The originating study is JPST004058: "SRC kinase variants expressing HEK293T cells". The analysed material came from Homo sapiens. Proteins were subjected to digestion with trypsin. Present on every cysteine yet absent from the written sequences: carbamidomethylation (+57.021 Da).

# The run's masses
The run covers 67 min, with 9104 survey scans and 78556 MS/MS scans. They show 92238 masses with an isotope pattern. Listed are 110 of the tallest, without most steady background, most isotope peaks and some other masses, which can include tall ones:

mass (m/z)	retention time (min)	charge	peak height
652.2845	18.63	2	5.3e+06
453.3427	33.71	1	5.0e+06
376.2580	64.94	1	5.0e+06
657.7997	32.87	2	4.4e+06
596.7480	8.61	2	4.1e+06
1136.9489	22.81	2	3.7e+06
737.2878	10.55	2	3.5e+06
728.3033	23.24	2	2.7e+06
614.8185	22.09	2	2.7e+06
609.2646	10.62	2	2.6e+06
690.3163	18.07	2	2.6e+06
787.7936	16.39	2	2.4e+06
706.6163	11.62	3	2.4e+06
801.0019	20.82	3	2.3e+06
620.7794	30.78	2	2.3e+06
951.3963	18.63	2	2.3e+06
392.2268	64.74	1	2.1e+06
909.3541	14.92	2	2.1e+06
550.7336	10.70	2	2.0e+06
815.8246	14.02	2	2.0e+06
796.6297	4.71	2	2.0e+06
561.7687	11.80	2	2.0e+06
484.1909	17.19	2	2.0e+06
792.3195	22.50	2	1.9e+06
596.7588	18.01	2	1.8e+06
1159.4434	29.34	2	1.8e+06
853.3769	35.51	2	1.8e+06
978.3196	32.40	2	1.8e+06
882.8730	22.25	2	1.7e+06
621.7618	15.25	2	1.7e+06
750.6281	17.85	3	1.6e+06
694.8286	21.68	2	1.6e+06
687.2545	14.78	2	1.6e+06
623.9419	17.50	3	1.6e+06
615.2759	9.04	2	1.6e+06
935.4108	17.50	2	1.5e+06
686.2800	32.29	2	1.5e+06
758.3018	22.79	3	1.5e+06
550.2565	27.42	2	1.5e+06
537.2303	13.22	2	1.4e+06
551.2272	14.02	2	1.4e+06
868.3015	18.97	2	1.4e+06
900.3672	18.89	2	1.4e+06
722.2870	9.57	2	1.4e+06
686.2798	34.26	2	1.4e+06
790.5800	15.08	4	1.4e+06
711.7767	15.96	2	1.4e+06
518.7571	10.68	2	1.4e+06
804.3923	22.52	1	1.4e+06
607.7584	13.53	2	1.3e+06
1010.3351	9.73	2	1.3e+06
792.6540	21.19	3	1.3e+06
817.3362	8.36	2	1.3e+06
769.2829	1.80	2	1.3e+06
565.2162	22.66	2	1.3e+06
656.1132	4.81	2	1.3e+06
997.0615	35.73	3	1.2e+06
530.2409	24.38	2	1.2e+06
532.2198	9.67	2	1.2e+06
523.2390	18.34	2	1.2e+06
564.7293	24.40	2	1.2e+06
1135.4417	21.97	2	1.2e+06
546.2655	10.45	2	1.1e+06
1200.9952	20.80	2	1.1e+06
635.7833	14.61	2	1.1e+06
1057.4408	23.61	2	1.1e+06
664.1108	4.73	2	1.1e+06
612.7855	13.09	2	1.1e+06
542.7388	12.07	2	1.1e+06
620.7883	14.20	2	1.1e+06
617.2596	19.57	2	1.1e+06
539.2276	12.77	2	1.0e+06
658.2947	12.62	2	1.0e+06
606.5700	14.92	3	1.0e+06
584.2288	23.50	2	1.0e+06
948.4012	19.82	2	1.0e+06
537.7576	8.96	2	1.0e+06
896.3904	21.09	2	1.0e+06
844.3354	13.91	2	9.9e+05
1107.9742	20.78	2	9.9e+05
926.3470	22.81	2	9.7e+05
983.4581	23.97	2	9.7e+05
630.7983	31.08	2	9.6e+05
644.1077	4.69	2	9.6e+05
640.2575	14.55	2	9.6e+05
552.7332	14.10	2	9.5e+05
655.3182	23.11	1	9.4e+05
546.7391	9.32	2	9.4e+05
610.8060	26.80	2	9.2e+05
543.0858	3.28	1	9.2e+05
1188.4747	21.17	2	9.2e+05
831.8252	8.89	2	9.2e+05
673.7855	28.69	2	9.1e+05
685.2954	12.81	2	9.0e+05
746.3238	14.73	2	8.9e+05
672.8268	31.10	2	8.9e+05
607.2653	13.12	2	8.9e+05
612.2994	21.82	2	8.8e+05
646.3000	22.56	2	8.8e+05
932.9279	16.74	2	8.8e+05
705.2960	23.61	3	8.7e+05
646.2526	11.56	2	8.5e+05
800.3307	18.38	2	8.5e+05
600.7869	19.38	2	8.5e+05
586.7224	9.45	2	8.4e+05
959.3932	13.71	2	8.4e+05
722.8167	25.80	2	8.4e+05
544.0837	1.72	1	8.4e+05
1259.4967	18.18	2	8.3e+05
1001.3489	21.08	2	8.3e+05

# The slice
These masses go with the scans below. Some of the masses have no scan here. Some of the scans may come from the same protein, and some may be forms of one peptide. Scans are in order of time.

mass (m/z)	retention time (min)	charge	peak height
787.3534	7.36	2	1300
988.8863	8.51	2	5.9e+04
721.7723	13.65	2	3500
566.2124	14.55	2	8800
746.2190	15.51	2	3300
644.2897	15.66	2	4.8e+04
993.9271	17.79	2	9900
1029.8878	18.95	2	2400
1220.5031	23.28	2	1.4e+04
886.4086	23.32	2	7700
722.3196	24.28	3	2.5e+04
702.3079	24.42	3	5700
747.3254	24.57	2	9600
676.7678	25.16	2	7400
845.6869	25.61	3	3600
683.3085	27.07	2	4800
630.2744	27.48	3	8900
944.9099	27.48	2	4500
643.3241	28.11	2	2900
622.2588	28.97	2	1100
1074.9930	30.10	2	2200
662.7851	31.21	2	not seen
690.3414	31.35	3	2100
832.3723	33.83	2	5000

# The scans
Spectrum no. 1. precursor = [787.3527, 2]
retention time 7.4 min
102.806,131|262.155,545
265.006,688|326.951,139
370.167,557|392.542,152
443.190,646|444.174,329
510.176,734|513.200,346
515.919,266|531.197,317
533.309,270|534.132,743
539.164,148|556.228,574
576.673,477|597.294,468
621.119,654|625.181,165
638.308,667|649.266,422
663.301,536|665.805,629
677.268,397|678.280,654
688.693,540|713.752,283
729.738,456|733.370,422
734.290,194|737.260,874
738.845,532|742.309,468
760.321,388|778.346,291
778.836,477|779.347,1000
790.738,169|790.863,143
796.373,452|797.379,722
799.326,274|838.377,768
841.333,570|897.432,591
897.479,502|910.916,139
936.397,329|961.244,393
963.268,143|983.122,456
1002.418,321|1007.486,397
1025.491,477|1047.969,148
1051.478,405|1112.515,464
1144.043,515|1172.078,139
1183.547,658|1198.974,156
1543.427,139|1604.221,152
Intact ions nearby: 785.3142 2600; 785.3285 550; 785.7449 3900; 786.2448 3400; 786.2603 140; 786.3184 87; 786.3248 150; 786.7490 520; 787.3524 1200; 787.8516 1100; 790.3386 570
Annotation:
y(2) +SR: 262.155
y(6): 638.308
y(8) +GT: 796.373
y(9) +T: 897.432
y(10) +Q: 1025.491
y(11) +S: 1112.515
b(7): 677.268
b(10) +TGT: 936.397
y(8)-NH3: 779.347
y(10)-H2O: 1007.486
b(5)-H2O: 444.174
b(6)-H2O: 531.197
b(8)-H2O: 760.321
p-H2O++: 778.346
p-NH3++: 778.836
Shortlist:
1) TGSESSQTGTSTTSSR	90%

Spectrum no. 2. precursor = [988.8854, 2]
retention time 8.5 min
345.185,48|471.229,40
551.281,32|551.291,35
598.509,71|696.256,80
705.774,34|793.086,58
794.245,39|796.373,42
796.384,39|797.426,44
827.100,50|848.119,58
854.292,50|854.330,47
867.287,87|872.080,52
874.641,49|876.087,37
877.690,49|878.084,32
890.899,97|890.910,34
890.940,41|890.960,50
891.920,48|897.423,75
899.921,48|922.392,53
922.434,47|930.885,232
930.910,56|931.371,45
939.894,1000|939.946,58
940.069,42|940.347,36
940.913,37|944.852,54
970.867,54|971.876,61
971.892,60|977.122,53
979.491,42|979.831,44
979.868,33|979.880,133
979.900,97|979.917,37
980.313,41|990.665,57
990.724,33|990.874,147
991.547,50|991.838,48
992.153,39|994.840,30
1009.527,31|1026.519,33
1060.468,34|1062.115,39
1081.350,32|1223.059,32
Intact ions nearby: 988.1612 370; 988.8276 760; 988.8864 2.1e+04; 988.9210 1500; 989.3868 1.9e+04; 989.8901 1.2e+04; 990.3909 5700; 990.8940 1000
Annotation:
y(5): 551.281
y(8) +GTS: 796.384
y(9) +T: 897.423
b(3) +SRT: 345.185
y(13)-NH3++: 696.256
b(5)-H3PO4: 471.229
b(8)-H3PO4: 854.292
p-H3PO4++: 939.894
p-H2O++: 979.880
Shortlist:
1) SRTGS(+79.97)ESS(+79.97)QTGTSTTSSR	20%
2) S(+79.97)RTGSESS(+79.97)QTGTSTTSSR	15%
3) SRTGS(+79.97)ES(+79.97)SQTGTSTTSSR	10%
4) S(+79.97)RTGSES(+79.97)SQTGTSTTSSR	10%

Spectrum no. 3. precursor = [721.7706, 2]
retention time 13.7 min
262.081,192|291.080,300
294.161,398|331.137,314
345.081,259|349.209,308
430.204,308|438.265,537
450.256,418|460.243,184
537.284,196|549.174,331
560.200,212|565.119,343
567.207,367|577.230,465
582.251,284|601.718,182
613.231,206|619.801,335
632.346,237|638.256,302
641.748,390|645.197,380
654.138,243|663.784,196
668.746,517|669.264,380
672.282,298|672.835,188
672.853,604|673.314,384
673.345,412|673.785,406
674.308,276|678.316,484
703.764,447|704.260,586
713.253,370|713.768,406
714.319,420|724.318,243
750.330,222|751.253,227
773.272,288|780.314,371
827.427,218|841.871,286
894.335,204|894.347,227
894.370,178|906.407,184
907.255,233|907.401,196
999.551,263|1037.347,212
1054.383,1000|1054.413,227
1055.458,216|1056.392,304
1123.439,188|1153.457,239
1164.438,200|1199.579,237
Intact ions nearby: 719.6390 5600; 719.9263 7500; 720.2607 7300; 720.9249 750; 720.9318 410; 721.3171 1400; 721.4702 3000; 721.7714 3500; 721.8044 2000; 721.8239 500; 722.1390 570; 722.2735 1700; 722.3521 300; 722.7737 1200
Annotation:
y(3) +TTK: 349.209
y(4) +T: 450.256
y(5) +S: 537.284
y(6) +Y(+79.97): 780.314
y(7) +N: 894.370
y(8) +C: 1054.383
y(9) +V: 1153.457
y(9)++: 577.230
y(10)++ +E: 641.748
b(4): 549.174
y(8)-NH3: 1037.347
a(2): 262.081
p-NH3++: 713.253
Shortlist:
1) CEVCNY(+79.97)STTTK	99%

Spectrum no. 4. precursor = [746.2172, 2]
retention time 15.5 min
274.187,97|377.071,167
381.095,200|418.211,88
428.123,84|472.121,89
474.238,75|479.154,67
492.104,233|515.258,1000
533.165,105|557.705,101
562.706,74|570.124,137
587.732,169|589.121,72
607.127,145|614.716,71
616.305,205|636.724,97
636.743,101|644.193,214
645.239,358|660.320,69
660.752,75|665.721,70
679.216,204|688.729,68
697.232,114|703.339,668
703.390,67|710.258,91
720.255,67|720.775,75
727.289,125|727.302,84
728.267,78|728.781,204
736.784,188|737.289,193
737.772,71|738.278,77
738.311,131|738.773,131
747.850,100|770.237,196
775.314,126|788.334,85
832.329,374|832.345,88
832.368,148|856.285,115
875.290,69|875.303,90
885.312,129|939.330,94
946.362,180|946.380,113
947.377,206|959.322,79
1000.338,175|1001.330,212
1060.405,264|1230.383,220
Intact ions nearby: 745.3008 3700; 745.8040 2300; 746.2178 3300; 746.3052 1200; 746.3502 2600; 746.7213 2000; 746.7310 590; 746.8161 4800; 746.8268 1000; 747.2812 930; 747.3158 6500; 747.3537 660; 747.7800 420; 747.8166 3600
Annotation:
y(2) +DY(+79.97): 377.071
y(3) +D: 492.104
y(4) +D: 607.127
b(4): 474.238
b(7) +S(+79.97)DE: 885.312
b(8) +D: 1000.338
b(10) +DD: 1230.383
y(4)-H2O: 589.121
p-H3PO4++: 697.232
Shortlist:
1) KVMDS(+79.97)DEDDDY(+79.97)	90%

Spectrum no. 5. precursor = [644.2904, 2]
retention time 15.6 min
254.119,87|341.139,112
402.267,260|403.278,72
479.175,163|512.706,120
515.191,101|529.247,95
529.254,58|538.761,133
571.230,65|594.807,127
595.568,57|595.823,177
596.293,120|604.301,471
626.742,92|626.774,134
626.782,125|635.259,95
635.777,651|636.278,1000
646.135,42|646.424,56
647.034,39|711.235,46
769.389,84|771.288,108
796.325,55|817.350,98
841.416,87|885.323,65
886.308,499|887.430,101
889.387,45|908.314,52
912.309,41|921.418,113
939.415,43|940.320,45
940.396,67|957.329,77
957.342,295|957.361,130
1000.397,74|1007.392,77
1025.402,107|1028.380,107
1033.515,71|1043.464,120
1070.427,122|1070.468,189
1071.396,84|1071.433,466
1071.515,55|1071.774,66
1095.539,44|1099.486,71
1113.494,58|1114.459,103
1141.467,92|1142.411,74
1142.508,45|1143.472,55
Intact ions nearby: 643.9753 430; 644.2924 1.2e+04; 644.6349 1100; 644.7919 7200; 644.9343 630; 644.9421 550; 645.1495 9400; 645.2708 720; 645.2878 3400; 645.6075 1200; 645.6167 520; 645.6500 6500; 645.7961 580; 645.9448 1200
Annotation:
y(4): 402.267
b(5): 771.288
b(6) +D: 886.308
b(7) +A: 957.342
b(7)++: 479.175
b(8) +L: 1070.427
b(9) +A: 1141.467
b(9)++: 571.230
y(8)-NH3: 1000.397
b(7)-NH3: 940.320
p-NH3++: 635.777
p-NH3++ iso1: 636.278
Shortlist:
1) NRQEY(+79.97)DALAK	99%

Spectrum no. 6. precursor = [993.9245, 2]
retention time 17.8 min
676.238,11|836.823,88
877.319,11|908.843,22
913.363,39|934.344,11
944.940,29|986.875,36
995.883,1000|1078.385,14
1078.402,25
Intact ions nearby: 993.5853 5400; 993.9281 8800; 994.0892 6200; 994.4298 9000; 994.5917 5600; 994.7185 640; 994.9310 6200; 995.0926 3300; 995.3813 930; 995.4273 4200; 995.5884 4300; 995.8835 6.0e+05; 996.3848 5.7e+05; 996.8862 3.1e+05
Annotation:
p-H3PO4++: 944.940
Shortlist:
1) SASQDCIETT(+79.97)PGAQEGKK	25%
2) S(+79.97)ASQDCIETTPGAQEGKK	15%
3) SASQDCIET(+79.97)TPGAQEGKK	10%
4) SAS(+79.97)QDCIETTPGAQEGKK	10%

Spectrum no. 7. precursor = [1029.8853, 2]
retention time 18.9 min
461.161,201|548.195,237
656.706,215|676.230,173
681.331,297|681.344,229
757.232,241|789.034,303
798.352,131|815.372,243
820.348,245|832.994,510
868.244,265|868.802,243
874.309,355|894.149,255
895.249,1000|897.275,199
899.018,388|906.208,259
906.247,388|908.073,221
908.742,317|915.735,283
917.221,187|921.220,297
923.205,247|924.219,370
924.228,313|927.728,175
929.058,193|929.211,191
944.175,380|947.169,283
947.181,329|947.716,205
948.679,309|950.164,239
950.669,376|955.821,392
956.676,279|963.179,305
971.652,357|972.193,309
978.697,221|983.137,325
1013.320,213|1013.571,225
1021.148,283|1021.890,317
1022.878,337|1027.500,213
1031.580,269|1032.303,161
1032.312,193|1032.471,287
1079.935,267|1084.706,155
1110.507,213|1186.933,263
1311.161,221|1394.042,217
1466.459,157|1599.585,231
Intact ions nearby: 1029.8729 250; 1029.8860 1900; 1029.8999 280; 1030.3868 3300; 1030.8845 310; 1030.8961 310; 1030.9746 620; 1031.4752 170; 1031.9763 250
Annotation:
y(5): 681.331
b(3) +WCN: 461.161
b(4) +S: 548.195
Shortlist:
1) WCNSGS(+79.97)QEEGYSQYQR	45%

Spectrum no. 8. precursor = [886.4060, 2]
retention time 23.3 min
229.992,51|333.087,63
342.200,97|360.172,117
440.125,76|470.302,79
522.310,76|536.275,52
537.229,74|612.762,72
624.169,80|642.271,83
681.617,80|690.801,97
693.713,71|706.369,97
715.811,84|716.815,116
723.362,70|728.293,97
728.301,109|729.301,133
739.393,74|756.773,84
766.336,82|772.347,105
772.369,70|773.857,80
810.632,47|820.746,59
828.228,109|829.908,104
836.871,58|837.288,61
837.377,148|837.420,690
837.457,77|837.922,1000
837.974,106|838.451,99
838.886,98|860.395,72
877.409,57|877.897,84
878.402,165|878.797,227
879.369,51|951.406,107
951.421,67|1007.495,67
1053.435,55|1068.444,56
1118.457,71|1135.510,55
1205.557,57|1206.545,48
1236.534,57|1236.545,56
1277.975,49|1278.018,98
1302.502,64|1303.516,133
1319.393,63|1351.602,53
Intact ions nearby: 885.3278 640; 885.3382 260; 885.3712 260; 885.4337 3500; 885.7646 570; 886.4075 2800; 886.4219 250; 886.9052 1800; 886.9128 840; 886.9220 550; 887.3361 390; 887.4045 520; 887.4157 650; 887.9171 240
Annotation:
y(5): 536.275
y(7) +AV: 706.369
y(11): 1135.510
y(12) +S(+79.97): 1302.502
y(13)++ +K: 715.811
y(14)++ +L: 772.347
y(15)++ +E: 836.871
b(3) +VEL: 342.200
b(4) +K: 470.302
b(6) +S(+79.97)E: 766.336
b(7) +A: 837.377
b(8) +N: 951.421
b(11) +DAV: 1236.545
y(14)-H3PO4++: 723.362
b(7)-H3PO4: 739.393
p-H3PO4++: 837.420
p-H2O++: 877.409
p-NH3++: 877.897
p-H3PO4++ iso1: 837.922
p-NH3++ iso1: 878.402
Shortlist:
1) VELKS(+79.97)EANDAVNSSTK	99%

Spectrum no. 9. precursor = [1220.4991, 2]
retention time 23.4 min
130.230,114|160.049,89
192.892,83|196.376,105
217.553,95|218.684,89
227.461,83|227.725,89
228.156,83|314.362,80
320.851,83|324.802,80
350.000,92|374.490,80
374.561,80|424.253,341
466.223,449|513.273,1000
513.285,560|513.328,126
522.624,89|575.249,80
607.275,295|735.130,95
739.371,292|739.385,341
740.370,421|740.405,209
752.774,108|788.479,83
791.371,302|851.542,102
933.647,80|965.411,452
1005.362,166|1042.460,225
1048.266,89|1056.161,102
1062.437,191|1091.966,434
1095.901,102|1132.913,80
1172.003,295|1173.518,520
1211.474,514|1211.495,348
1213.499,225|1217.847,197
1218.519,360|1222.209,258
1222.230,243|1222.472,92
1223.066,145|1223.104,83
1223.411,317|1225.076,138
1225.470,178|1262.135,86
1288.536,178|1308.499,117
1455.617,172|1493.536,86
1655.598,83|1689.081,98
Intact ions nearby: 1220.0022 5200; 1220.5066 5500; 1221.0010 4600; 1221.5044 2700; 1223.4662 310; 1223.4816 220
Annotation:
y(5): 513.273
y(7) +PE: 739.371
y(12): 1308.499
y(19)++: 965.411
y(21)++ +PP: 1062.437
b(6): 607.275
b(8) +PS: 791.371
b(13): 1218.519
b(11)-H2O: 1042.460
p-NH3++: 1211.495
y(7) iso1: 740.370
Shortlist:
1) EEGPPPPSPDGASS(+79.97)DAEPEPPSGR picked at isotope +1	15%
2) EEGPPPPSPDGAS(+79.97)SDAEPEPPSGR picked at isotope +1	10%

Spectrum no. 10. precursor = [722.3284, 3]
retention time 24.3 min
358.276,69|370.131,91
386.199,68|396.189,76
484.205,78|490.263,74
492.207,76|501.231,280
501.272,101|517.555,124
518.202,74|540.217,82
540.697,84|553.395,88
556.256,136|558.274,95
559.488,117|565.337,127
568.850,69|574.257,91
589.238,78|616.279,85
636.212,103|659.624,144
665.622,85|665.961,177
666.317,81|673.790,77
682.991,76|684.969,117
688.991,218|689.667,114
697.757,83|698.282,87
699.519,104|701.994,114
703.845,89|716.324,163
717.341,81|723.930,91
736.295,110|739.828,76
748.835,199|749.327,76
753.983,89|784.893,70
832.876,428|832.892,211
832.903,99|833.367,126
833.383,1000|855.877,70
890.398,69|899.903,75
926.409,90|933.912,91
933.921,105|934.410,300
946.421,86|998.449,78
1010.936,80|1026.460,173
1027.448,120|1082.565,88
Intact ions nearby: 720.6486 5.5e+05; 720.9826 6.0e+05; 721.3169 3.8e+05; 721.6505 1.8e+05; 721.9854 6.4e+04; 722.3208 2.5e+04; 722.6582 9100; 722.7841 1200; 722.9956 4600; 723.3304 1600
Annotation:
y(3) +Y(+79.97)QK: 518.202
y(11)++: 748.835
y(13)++ +PA: 832.876
y(14)++ +D: 890.398
y(15)++ +S: 933.912
y(17)++ +GQ: 1026.460
b(4): 386.199
b(5) +D: 501.231
y(11)-H2O++: 739.828
b(5)-NH3: 484.205
p-H3PO4+++: 689.667
p-H2O+++: 716.324
Shortlist:
1) LGQSDPAPLQHQM(+15.99)DIY(+79.97)QK	90%

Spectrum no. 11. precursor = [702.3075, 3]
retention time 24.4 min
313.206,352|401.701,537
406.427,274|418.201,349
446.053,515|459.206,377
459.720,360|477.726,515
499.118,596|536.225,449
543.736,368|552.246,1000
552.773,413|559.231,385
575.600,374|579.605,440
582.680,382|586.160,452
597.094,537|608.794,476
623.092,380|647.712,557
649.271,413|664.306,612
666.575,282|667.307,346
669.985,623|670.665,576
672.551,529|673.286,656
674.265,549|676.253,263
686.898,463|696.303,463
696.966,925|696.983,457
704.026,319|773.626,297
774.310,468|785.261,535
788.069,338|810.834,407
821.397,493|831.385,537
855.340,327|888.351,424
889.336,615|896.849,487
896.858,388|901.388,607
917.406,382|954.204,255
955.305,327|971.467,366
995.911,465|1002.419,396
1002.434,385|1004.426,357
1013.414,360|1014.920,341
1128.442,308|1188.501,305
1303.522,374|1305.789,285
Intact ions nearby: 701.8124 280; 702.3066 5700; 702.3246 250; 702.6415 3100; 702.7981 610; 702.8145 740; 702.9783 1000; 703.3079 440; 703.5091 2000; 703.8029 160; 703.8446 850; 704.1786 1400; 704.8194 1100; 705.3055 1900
Annotation:
y(3) +NER: 418.201
y(5) +Y(+79.97)I: 774.310
y(6) +D: 889.336
y(7) +I: 1002.434
y(8)++ +D: 559.231
y(9) +A: 1188.501
y(10) +D: 1303.522
y(14)++: 896.858
b(2) +RR: 313.206
b(6)++: 401.701
b(7) +D: 917.406
b(7)++: 459.206
b(9)++ +AD: 552.246
b(10)++ +I: 608.794
b(14)++: 901.388
y(14)-NH3++: 888.351
b(9)-NH3++: 543.736
p-H2O+++: 696.303
internal-PYNDDA: 676.253
Shortlist:
1) RRPYNDDADIDY(+79.97)INER	99%

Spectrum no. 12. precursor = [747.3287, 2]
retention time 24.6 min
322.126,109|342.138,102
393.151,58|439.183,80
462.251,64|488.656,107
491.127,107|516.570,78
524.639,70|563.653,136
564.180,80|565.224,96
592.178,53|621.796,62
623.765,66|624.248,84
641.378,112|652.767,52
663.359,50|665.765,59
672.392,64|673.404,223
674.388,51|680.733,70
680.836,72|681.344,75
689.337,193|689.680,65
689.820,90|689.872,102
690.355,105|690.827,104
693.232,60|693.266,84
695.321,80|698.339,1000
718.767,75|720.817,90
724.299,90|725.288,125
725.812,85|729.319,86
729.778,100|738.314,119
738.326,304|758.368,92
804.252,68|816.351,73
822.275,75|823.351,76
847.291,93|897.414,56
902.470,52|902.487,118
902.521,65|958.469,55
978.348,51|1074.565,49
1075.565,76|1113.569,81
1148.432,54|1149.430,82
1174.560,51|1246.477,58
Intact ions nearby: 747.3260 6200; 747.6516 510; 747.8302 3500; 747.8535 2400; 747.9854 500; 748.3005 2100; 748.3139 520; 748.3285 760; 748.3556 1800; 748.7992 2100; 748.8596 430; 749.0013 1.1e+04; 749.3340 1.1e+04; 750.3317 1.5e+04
Annotation:
y(4): 462.251
y(6) +PL: 672.392
y(8) +TE: 902.487
y(10) +AT: 1074.565
y(12)++ +HS(+79.97): 689.820
b(4): 491.127
b(5) +T: 592.178
b(6) +T: 693.232
b(7) +E: 822.275
b(11): 1246.477
b(11)++: 623.765
b(4)-H3PO4: 393.151
b(7)-H3PO4: 724.299
b(7)-H2O: 804.252
b(10)-H2O++: 565.224
a(5): 564.180
p-H3PO4++: 698.339
p-H2O++: 738.326
Shortlist:
1) DHS(+79.97)ATTEPLDVTK	95%

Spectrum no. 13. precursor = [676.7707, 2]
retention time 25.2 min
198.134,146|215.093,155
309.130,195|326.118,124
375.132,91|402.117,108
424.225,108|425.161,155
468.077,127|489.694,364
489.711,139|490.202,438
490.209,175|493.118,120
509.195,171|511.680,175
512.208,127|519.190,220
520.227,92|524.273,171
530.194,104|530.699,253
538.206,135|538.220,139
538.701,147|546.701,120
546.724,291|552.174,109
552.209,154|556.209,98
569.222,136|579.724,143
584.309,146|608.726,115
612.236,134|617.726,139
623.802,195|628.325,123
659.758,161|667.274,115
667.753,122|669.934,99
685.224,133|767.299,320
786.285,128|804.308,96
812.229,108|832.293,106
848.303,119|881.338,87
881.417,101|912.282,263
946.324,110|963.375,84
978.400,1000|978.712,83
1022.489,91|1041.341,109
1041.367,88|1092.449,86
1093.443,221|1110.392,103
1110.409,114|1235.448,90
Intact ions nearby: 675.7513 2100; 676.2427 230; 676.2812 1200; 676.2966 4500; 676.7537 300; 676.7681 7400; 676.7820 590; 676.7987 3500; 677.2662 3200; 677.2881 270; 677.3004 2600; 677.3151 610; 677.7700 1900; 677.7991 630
Annotation:
y(4): 524.273
y(5) +Y(+79.97): 767.299
y(6) +N: 881.338
y(7) +P: 978.400
y(7)++: 489.694
y(8) +N: 1092.449
y(8)++: 546.724
y(9)++ +M: 612.236
b(3) +EMN: 375.132
y(8)-NH3++: 538.206
b(6)-NH3: 812.229
b(7)-H2O: 912.282
b(8)-H2O: 1041.341
p-H2O++: 667.753
internal-PNY(+79.97)TE: 685.224
internal-PNY(+79.97)TEF: 832.293
Shortlist:
1) EMNPNY(+79.97)TEFK	90%

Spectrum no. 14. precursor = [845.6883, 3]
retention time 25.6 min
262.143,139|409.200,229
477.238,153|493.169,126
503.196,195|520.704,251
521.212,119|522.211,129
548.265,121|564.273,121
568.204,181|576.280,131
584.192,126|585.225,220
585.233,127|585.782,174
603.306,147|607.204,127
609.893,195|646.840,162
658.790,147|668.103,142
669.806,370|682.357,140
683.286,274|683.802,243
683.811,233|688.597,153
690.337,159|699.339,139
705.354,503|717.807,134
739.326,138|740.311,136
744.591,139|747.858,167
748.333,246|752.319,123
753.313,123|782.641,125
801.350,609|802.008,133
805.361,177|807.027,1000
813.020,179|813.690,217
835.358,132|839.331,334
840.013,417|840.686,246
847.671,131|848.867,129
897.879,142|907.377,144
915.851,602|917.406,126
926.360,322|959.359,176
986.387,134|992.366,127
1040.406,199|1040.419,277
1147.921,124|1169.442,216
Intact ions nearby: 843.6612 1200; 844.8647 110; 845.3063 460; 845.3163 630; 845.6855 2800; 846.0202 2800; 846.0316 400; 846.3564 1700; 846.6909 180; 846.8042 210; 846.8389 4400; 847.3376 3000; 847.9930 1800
Annotation:
y(4): 477.238
y(5) +S: 564.273
y(7) +DC: 839.331
y(8) +S: 926.360
y(9) +N: 1040.406
y(9)++: 520.704
y(10) +E: 1169.442
y(10)++: 585.225
y(12)++ +PV: 683.286
y(17)++: 915.851
y(18)++ +S: 959.359
b(6): 705.354
b(13)++: 683.802
b(14)++ +E: 748.333
b(15)++ +N: 805.361
b(16)++ +S: 848.867
b(18)++ +DC: 986.387
y(13)-H3PO4++: 717.807
b(14)-H3PO4++: 699.339
b(14)-H2O++: 739.326
b(17)-NH3++: 897.879
p-H3PO4+++: 813.020
p-NH3+++: 840.013
internal-S(+79.97)PVE: 493.169
Shortlist:
1) KLDFNSPGGSS(+79.97)PVENSDCSTNSR	65%
2) KLDFNSPGGS(+79.97)SPVENSDCSTNSR	20%

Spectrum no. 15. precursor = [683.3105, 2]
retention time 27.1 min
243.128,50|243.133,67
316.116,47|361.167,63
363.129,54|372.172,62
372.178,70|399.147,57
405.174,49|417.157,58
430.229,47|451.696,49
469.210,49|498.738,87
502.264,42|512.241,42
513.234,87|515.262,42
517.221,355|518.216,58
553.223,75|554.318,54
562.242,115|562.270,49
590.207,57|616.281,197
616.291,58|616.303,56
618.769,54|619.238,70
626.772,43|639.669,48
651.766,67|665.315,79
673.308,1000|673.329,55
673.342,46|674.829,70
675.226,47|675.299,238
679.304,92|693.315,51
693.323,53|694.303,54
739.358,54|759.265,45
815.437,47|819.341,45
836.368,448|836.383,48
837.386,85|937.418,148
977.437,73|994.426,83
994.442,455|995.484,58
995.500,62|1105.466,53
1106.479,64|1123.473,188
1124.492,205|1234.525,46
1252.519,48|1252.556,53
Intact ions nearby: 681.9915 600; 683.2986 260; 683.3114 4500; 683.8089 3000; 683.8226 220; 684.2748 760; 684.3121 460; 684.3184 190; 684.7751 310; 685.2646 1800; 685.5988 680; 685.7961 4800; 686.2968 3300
Annotation:
y(3) +VY(+79.97)R: 517.221
y(4) +V: 616.281
y(5) +G: 673.308
y(6) +Y: 836.368
y(7) +T: 937.418
y(7)++: 469.210
y(8) +G: 994.442
y(9) +E: 1123.473
y(9)++: 562.242
y(10) +E: 1252.519
y(10)++: 626.772
b(2) +IE: 243.133
b(3) +E: 372.178
b(6) +GTY: 693.315
y(6)-NH3: 819.341
y(9)-H2O: 1105.466
y(10)-H2O: 1234.525
b(5)-H2O: 512.241
b(6)-H2O: 675.299
a(6): 665.315
internal-EEGT: 417.157
y(9)-H2O iso1: 1106.479
Shortlist:
1) IEEGTYGVVY(+79.97)R	99%

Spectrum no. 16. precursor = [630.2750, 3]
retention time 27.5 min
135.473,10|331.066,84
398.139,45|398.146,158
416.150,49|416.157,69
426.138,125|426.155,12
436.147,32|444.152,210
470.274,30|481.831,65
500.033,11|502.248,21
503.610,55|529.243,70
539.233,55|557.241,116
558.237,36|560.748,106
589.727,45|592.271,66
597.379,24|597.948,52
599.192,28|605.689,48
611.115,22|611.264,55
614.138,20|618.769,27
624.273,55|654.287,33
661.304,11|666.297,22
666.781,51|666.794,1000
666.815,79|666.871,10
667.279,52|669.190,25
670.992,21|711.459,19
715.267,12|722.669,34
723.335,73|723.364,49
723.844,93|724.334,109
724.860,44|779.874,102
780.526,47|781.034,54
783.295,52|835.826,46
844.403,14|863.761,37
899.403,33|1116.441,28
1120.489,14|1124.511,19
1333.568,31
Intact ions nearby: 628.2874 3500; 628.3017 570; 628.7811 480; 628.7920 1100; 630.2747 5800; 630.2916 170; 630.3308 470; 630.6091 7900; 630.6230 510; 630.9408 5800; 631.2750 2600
Annotation:
y(9): 1120.489
y(9)++: 560.748
y(11)++ +PD: 666.794
y(12)++ +I: 723.335
y(13)++ +L: 779.874
b(2) +Y(+79.97)S: 331.066
b(3) +L: 444.152
b(4) +I: 557.241
b(5) +P: 654.287
y(7)-H2O: 844.403
b(3)-H2O: 426.138
b(4)-H2O: 539.233
a(3): 416.157
a(4): 529.243
p-H2O+++: 624.273
Shortlist:
1) Y(+79.97)SLIPDEEEEKEEAK	90%

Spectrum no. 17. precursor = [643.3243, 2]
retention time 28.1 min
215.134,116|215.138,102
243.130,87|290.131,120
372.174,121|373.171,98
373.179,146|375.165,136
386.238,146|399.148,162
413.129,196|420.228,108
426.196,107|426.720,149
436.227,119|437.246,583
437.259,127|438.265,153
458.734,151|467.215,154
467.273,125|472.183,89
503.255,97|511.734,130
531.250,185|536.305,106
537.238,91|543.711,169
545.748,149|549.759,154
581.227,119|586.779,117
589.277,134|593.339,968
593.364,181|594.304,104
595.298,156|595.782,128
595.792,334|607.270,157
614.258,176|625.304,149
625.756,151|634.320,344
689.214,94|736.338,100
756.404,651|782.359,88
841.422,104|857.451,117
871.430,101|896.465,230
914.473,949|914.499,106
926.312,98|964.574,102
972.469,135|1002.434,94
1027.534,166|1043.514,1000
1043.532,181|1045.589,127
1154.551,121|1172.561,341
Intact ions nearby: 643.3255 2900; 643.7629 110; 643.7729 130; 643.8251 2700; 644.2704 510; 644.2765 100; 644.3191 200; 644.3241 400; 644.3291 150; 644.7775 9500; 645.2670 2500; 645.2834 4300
Relative to scan 15, the neutral mass is about 79.97 Da lighter. The peaks in common include that scan's b(2) and b(3). Shifted by that mass: that scan's y(3) to 437.246, y(5) to 593.339, y(6) to 756.404, y(7) to 857.451, y(8) to 914.473.
Annotation:
y(3) +VYR: 437.246
y(5) +GV: 593.339
y(6) +Y: 756.404
y(7) +T: 857.451
y(8) +G: 914.473
y(9) +E: 1043.514
y(10) +E: 1172.561
y(10)++: 586.779
b(2) +IE: 243.130
b(3) +E: 372.174
y(3)-NH3: 420.228
y(8)-H2O: 896.465
y(10)-H2O: 1154.551
a(2): 215.138
p-H2O++: 634.320
Shortlist:
1) IEEGTYGVVYR	99%

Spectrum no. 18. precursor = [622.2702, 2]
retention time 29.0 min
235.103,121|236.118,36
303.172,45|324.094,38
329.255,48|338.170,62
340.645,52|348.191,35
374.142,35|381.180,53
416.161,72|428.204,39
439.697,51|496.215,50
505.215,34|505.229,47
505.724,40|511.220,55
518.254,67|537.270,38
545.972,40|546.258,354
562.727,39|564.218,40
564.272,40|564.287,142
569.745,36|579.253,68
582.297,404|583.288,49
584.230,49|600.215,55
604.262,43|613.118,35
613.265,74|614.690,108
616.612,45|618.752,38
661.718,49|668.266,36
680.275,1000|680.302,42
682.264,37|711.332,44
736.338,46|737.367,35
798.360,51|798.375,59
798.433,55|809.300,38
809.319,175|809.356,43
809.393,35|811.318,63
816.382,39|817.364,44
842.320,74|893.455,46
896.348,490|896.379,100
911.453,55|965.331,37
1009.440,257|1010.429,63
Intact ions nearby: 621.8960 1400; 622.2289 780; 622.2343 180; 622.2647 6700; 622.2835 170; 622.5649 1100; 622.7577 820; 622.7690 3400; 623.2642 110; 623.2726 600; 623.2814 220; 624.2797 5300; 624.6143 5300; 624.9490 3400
Annotation:
y(6): 680.275
y(6)++: 340.645
y(7) +E: 809.319
y(8) +S: 896.348
y(9) +L: 1009.440
y(9)++: 505.215
b(2) +SF: 235.103
b(3) +L: 348.191
b(5) +SE: 564.272
y(6)-H3PO4: 582.297
y(7)-H3PO4: 711.332
y(8)-H3PO4: 798.375
y(9)-H3PO4: 911.453
y(9)-H2O++: 496.215
y(10)-H2O++: 569.745
b(5)-H2O: 546.258
b(8)-H3PO4: 817.364
p-H2O++: 613.265
Shortlist:
1) SFLSEPSS(+79.97)PGR	80%
2) SFLSEPS(+79.97)SPGR	20%

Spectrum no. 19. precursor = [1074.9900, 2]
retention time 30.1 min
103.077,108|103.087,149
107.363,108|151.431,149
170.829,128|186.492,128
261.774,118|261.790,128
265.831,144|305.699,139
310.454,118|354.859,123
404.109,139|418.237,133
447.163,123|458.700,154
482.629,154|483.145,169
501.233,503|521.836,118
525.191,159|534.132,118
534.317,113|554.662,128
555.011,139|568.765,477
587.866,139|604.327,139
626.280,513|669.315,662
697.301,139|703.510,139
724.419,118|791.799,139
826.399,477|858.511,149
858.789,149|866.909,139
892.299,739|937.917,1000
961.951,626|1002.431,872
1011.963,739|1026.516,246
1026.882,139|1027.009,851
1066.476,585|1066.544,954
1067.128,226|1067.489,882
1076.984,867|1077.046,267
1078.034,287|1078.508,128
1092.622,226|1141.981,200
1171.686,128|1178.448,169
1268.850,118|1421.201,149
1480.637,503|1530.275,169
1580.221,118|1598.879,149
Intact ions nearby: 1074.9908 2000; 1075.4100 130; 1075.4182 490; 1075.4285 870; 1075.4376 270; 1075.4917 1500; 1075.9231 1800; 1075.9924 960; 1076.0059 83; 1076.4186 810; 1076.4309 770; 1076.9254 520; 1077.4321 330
Annotation: nothing assigned
Shortlist: not identified

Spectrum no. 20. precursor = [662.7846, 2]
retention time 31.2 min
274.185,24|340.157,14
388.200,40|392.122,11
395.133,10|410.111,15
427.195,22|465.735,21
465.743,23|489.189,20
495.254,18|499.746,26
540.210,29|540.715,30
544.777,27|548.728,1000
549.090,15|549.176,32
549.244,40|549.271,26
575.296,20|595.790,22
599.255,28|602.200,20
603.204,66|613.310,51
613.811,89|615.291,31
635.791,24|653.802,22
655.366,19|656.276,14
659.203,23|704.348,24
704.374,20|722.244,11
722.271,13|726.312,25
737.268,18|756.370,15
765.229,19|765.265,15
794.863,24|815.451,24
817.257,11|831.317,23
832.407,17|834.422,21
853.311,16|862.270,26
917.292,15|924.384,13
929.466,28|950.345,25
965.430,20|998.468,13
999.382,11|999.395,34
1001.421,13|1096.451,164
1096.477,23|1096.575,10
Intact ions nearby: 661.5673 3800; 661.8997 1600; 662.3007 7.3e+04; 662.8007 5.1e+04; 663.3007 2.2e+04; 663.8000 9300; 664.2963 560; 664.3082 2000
Annotation:
y(4): 495.254
y(6) +FN: 756.370
y(7) +Y(+79.97): 999.395
y(8) +P: 1096.451
y(8)++: 548.728
y(8)-NH3++: 540.210
internal-PY(+79.97)FN: 602.200
internal-PY(+79.97)FNY: 765.265
y(8)-NH3++ iso1: 540.715
Shortlist:
1) EVPY(+79.97)FNYNAK	25%
2) GKFVS(+79.97)GGS(+79.97)GRGR	10%

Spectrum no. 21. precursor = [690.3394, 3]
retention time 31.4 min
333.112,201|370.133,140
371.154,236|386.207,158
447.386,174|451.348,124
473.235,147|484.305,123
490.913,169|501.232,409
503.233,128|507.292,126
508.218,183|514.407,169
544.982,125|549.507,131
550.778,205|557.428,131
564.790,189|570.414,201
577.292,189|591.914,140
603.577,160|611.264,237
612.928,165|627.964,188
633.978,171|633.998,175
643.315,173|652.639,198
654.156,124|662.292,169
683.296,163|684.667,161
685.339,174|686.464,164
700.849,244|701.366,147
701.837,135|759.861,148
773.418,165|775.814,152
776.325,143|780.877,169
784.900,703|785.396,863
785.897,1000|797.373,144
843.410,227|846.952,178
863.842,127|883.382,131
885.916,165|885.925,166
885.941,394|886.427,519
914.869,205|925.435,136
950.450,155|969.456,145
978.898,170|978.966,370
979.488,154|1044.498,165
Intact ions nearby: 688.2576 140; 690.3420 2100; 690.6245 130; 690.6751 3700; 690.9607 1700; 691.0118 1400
Compared with scan 10, the neutral mass is about 95.97 Da lighter. Shared peaks include that scan's b(4) and b(5). Moved by the same mass, divided by the ion's charge: that scan's y(11)++ to 700.849, y(13)++ to 784.900, y(15)++ to 885.925.
Annotation:
y(6): 797.373
y(7) +Q: 925.435
y(11)++: 700.849
y(13)++ +PA: 784.900
y(15)++ +SD: 885.925
b(4): 386.207
b(5) +D: 501.232
b(14)++: 759.861
y(8)-H2O: 1044.498
y(10)-H2O++: 643.315
y(17)-H2O++: 969.456
a(5): 473.235
p-NH3+++: 684.667
internal-SDPA: 371.154
internal-PAPLQ: 507.292
y(13)++ iso1: 785.396
y(13)++ iso2: 785.897
Shortlist:
1) LGQSDPAPLQHQMDIYQK	90%

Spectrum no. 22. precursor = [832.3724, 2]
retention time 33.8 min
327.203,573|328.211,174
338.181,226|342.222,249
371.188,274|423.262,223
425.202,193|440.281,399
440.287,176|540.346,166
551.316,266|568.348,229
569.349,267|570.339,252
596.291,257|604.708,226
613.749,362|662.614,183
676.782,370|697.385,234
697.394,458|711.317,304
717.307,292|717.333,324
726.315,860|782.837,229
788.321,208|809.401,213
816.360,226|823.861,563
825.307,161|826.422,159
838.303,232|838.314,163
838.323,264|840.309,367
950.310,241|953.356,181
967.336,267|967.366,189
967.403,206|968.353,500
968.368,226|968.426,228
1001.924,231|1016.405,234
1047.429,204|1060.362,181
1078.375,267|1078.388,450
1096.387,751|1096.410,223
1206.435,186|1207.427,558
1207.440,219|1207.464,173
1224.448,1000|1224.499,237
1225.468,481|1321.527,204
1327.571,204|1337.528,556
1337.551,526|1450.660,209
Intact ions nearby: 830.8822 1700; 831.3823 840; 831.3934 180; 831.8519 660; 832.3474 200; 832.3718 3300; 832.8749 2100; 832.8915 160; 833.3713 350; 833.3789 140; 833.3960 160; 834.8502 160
Annotation:
y(2) +YR: 338.181
y(5) +Y(+79.97)QE: 838.314
y(6) +E: 967.366
y(7) +E: 1096.387
y(8) +Q: 1224.448
y(9) +I: 1337.551
y(11)++ +NI: 782.837
b(3) +VNI: 327.203
b(4) +I: 440.287
b(5) +Q: 568.348
b(6) +E: 697.385
b(7) +E: 826.422
y(7)-H2O: 1078.388
y(8)-H2O: 1206.435
y(8)-NH3: 1207.427
y(10)-NH3++: 717.307
b(4)-NH3: 423.262
b(5)-NH3: 551.316
b(7)-NH3: 809.401
p-NH3++: 823.861
y(6) iso1: 968.368
y(8)-H2O iso1: 1207.440
Shortlist:
1) VNIIQEEY(+79.97)QEYR	95%

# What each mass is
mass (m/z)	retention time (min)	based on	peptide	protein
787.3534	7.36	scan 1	TGSESSQTGTSTTSSR	EIF4B
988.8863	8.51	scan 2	SRTGS(+79.97)ESS(+79.97)QTGTSTTSSR (only a guess)	EIF4B, if the peptide is right
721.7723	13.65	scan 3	CEVCNY(+79.97)STTTK	ZFHX4 (or a close relative)
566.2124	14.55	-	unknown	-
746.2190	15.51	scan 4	KVMDS(+79.97)DEDDDY(+79.97)	PDCD5
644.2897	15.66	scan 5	NRQEY(+79.97)DALAK	THOC7
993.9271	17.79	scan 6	SASQDCIETT(+79.97)PGAQEGKK (only a guess)	APBA2, if the peptide is right
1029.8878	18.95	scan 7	WCNSGS(+79.97)QEEGYSQYQR (only a guess)	THOC7, if the peptide is right
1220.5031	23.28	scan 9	EEGPPPPSPDGASS(+79.97)DAEPEPPSGR picked at isotope +1 (only a guess)	SMC4, if the peptide is right
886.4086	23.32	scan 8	VELKS(+79.97)EANDAVNSSTK	CASC3
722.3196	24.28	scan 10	LGQSDPAPLQHQM(+15.99)DIY(+79.97)QK	TKT
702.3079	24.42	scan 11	RRPYNDDADIDY(+79.97)INER	SYF2
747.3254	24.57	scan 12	DHS(+79.97)ATTEPLDVTK	TTBK2
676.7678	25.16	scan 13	EMNPNY(+79.97)TEFK	GSK3B (or a close relative)
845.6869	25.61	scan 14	KLDFNSPGGSS(+79.97)PVENSDCSTNSR (site uncertain)	ICE1
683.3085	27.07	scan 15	IEEGTYGVVY(+79.97)R	CDK11A (or a close relative)
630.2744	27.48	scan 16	Y(+79.97)SLIPDEEEEKEEAK	ZCCHC17
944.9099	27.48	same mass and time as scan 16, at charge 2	Y(+79.97)SLIPDEEEEKEEAK	ZCCHC17
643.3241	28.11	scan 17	IEEGTYGVVYR	CDK11A (or a close relative)
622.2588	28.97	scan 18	SFLSEPSS(+79.97)PGR (site uncertain)	VIRMA
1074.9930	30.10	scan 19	unknown	-
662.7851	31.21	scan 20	EVPY(+79.97)FNYNAK (only a guess)	-
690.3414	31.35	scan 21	LGQSDPAPLQHQMDIYQK	TKT
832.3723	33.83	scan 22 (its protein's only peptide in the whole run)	VNIIQEEY(+79.97)QEYR	DIS3L (rests on one peptide)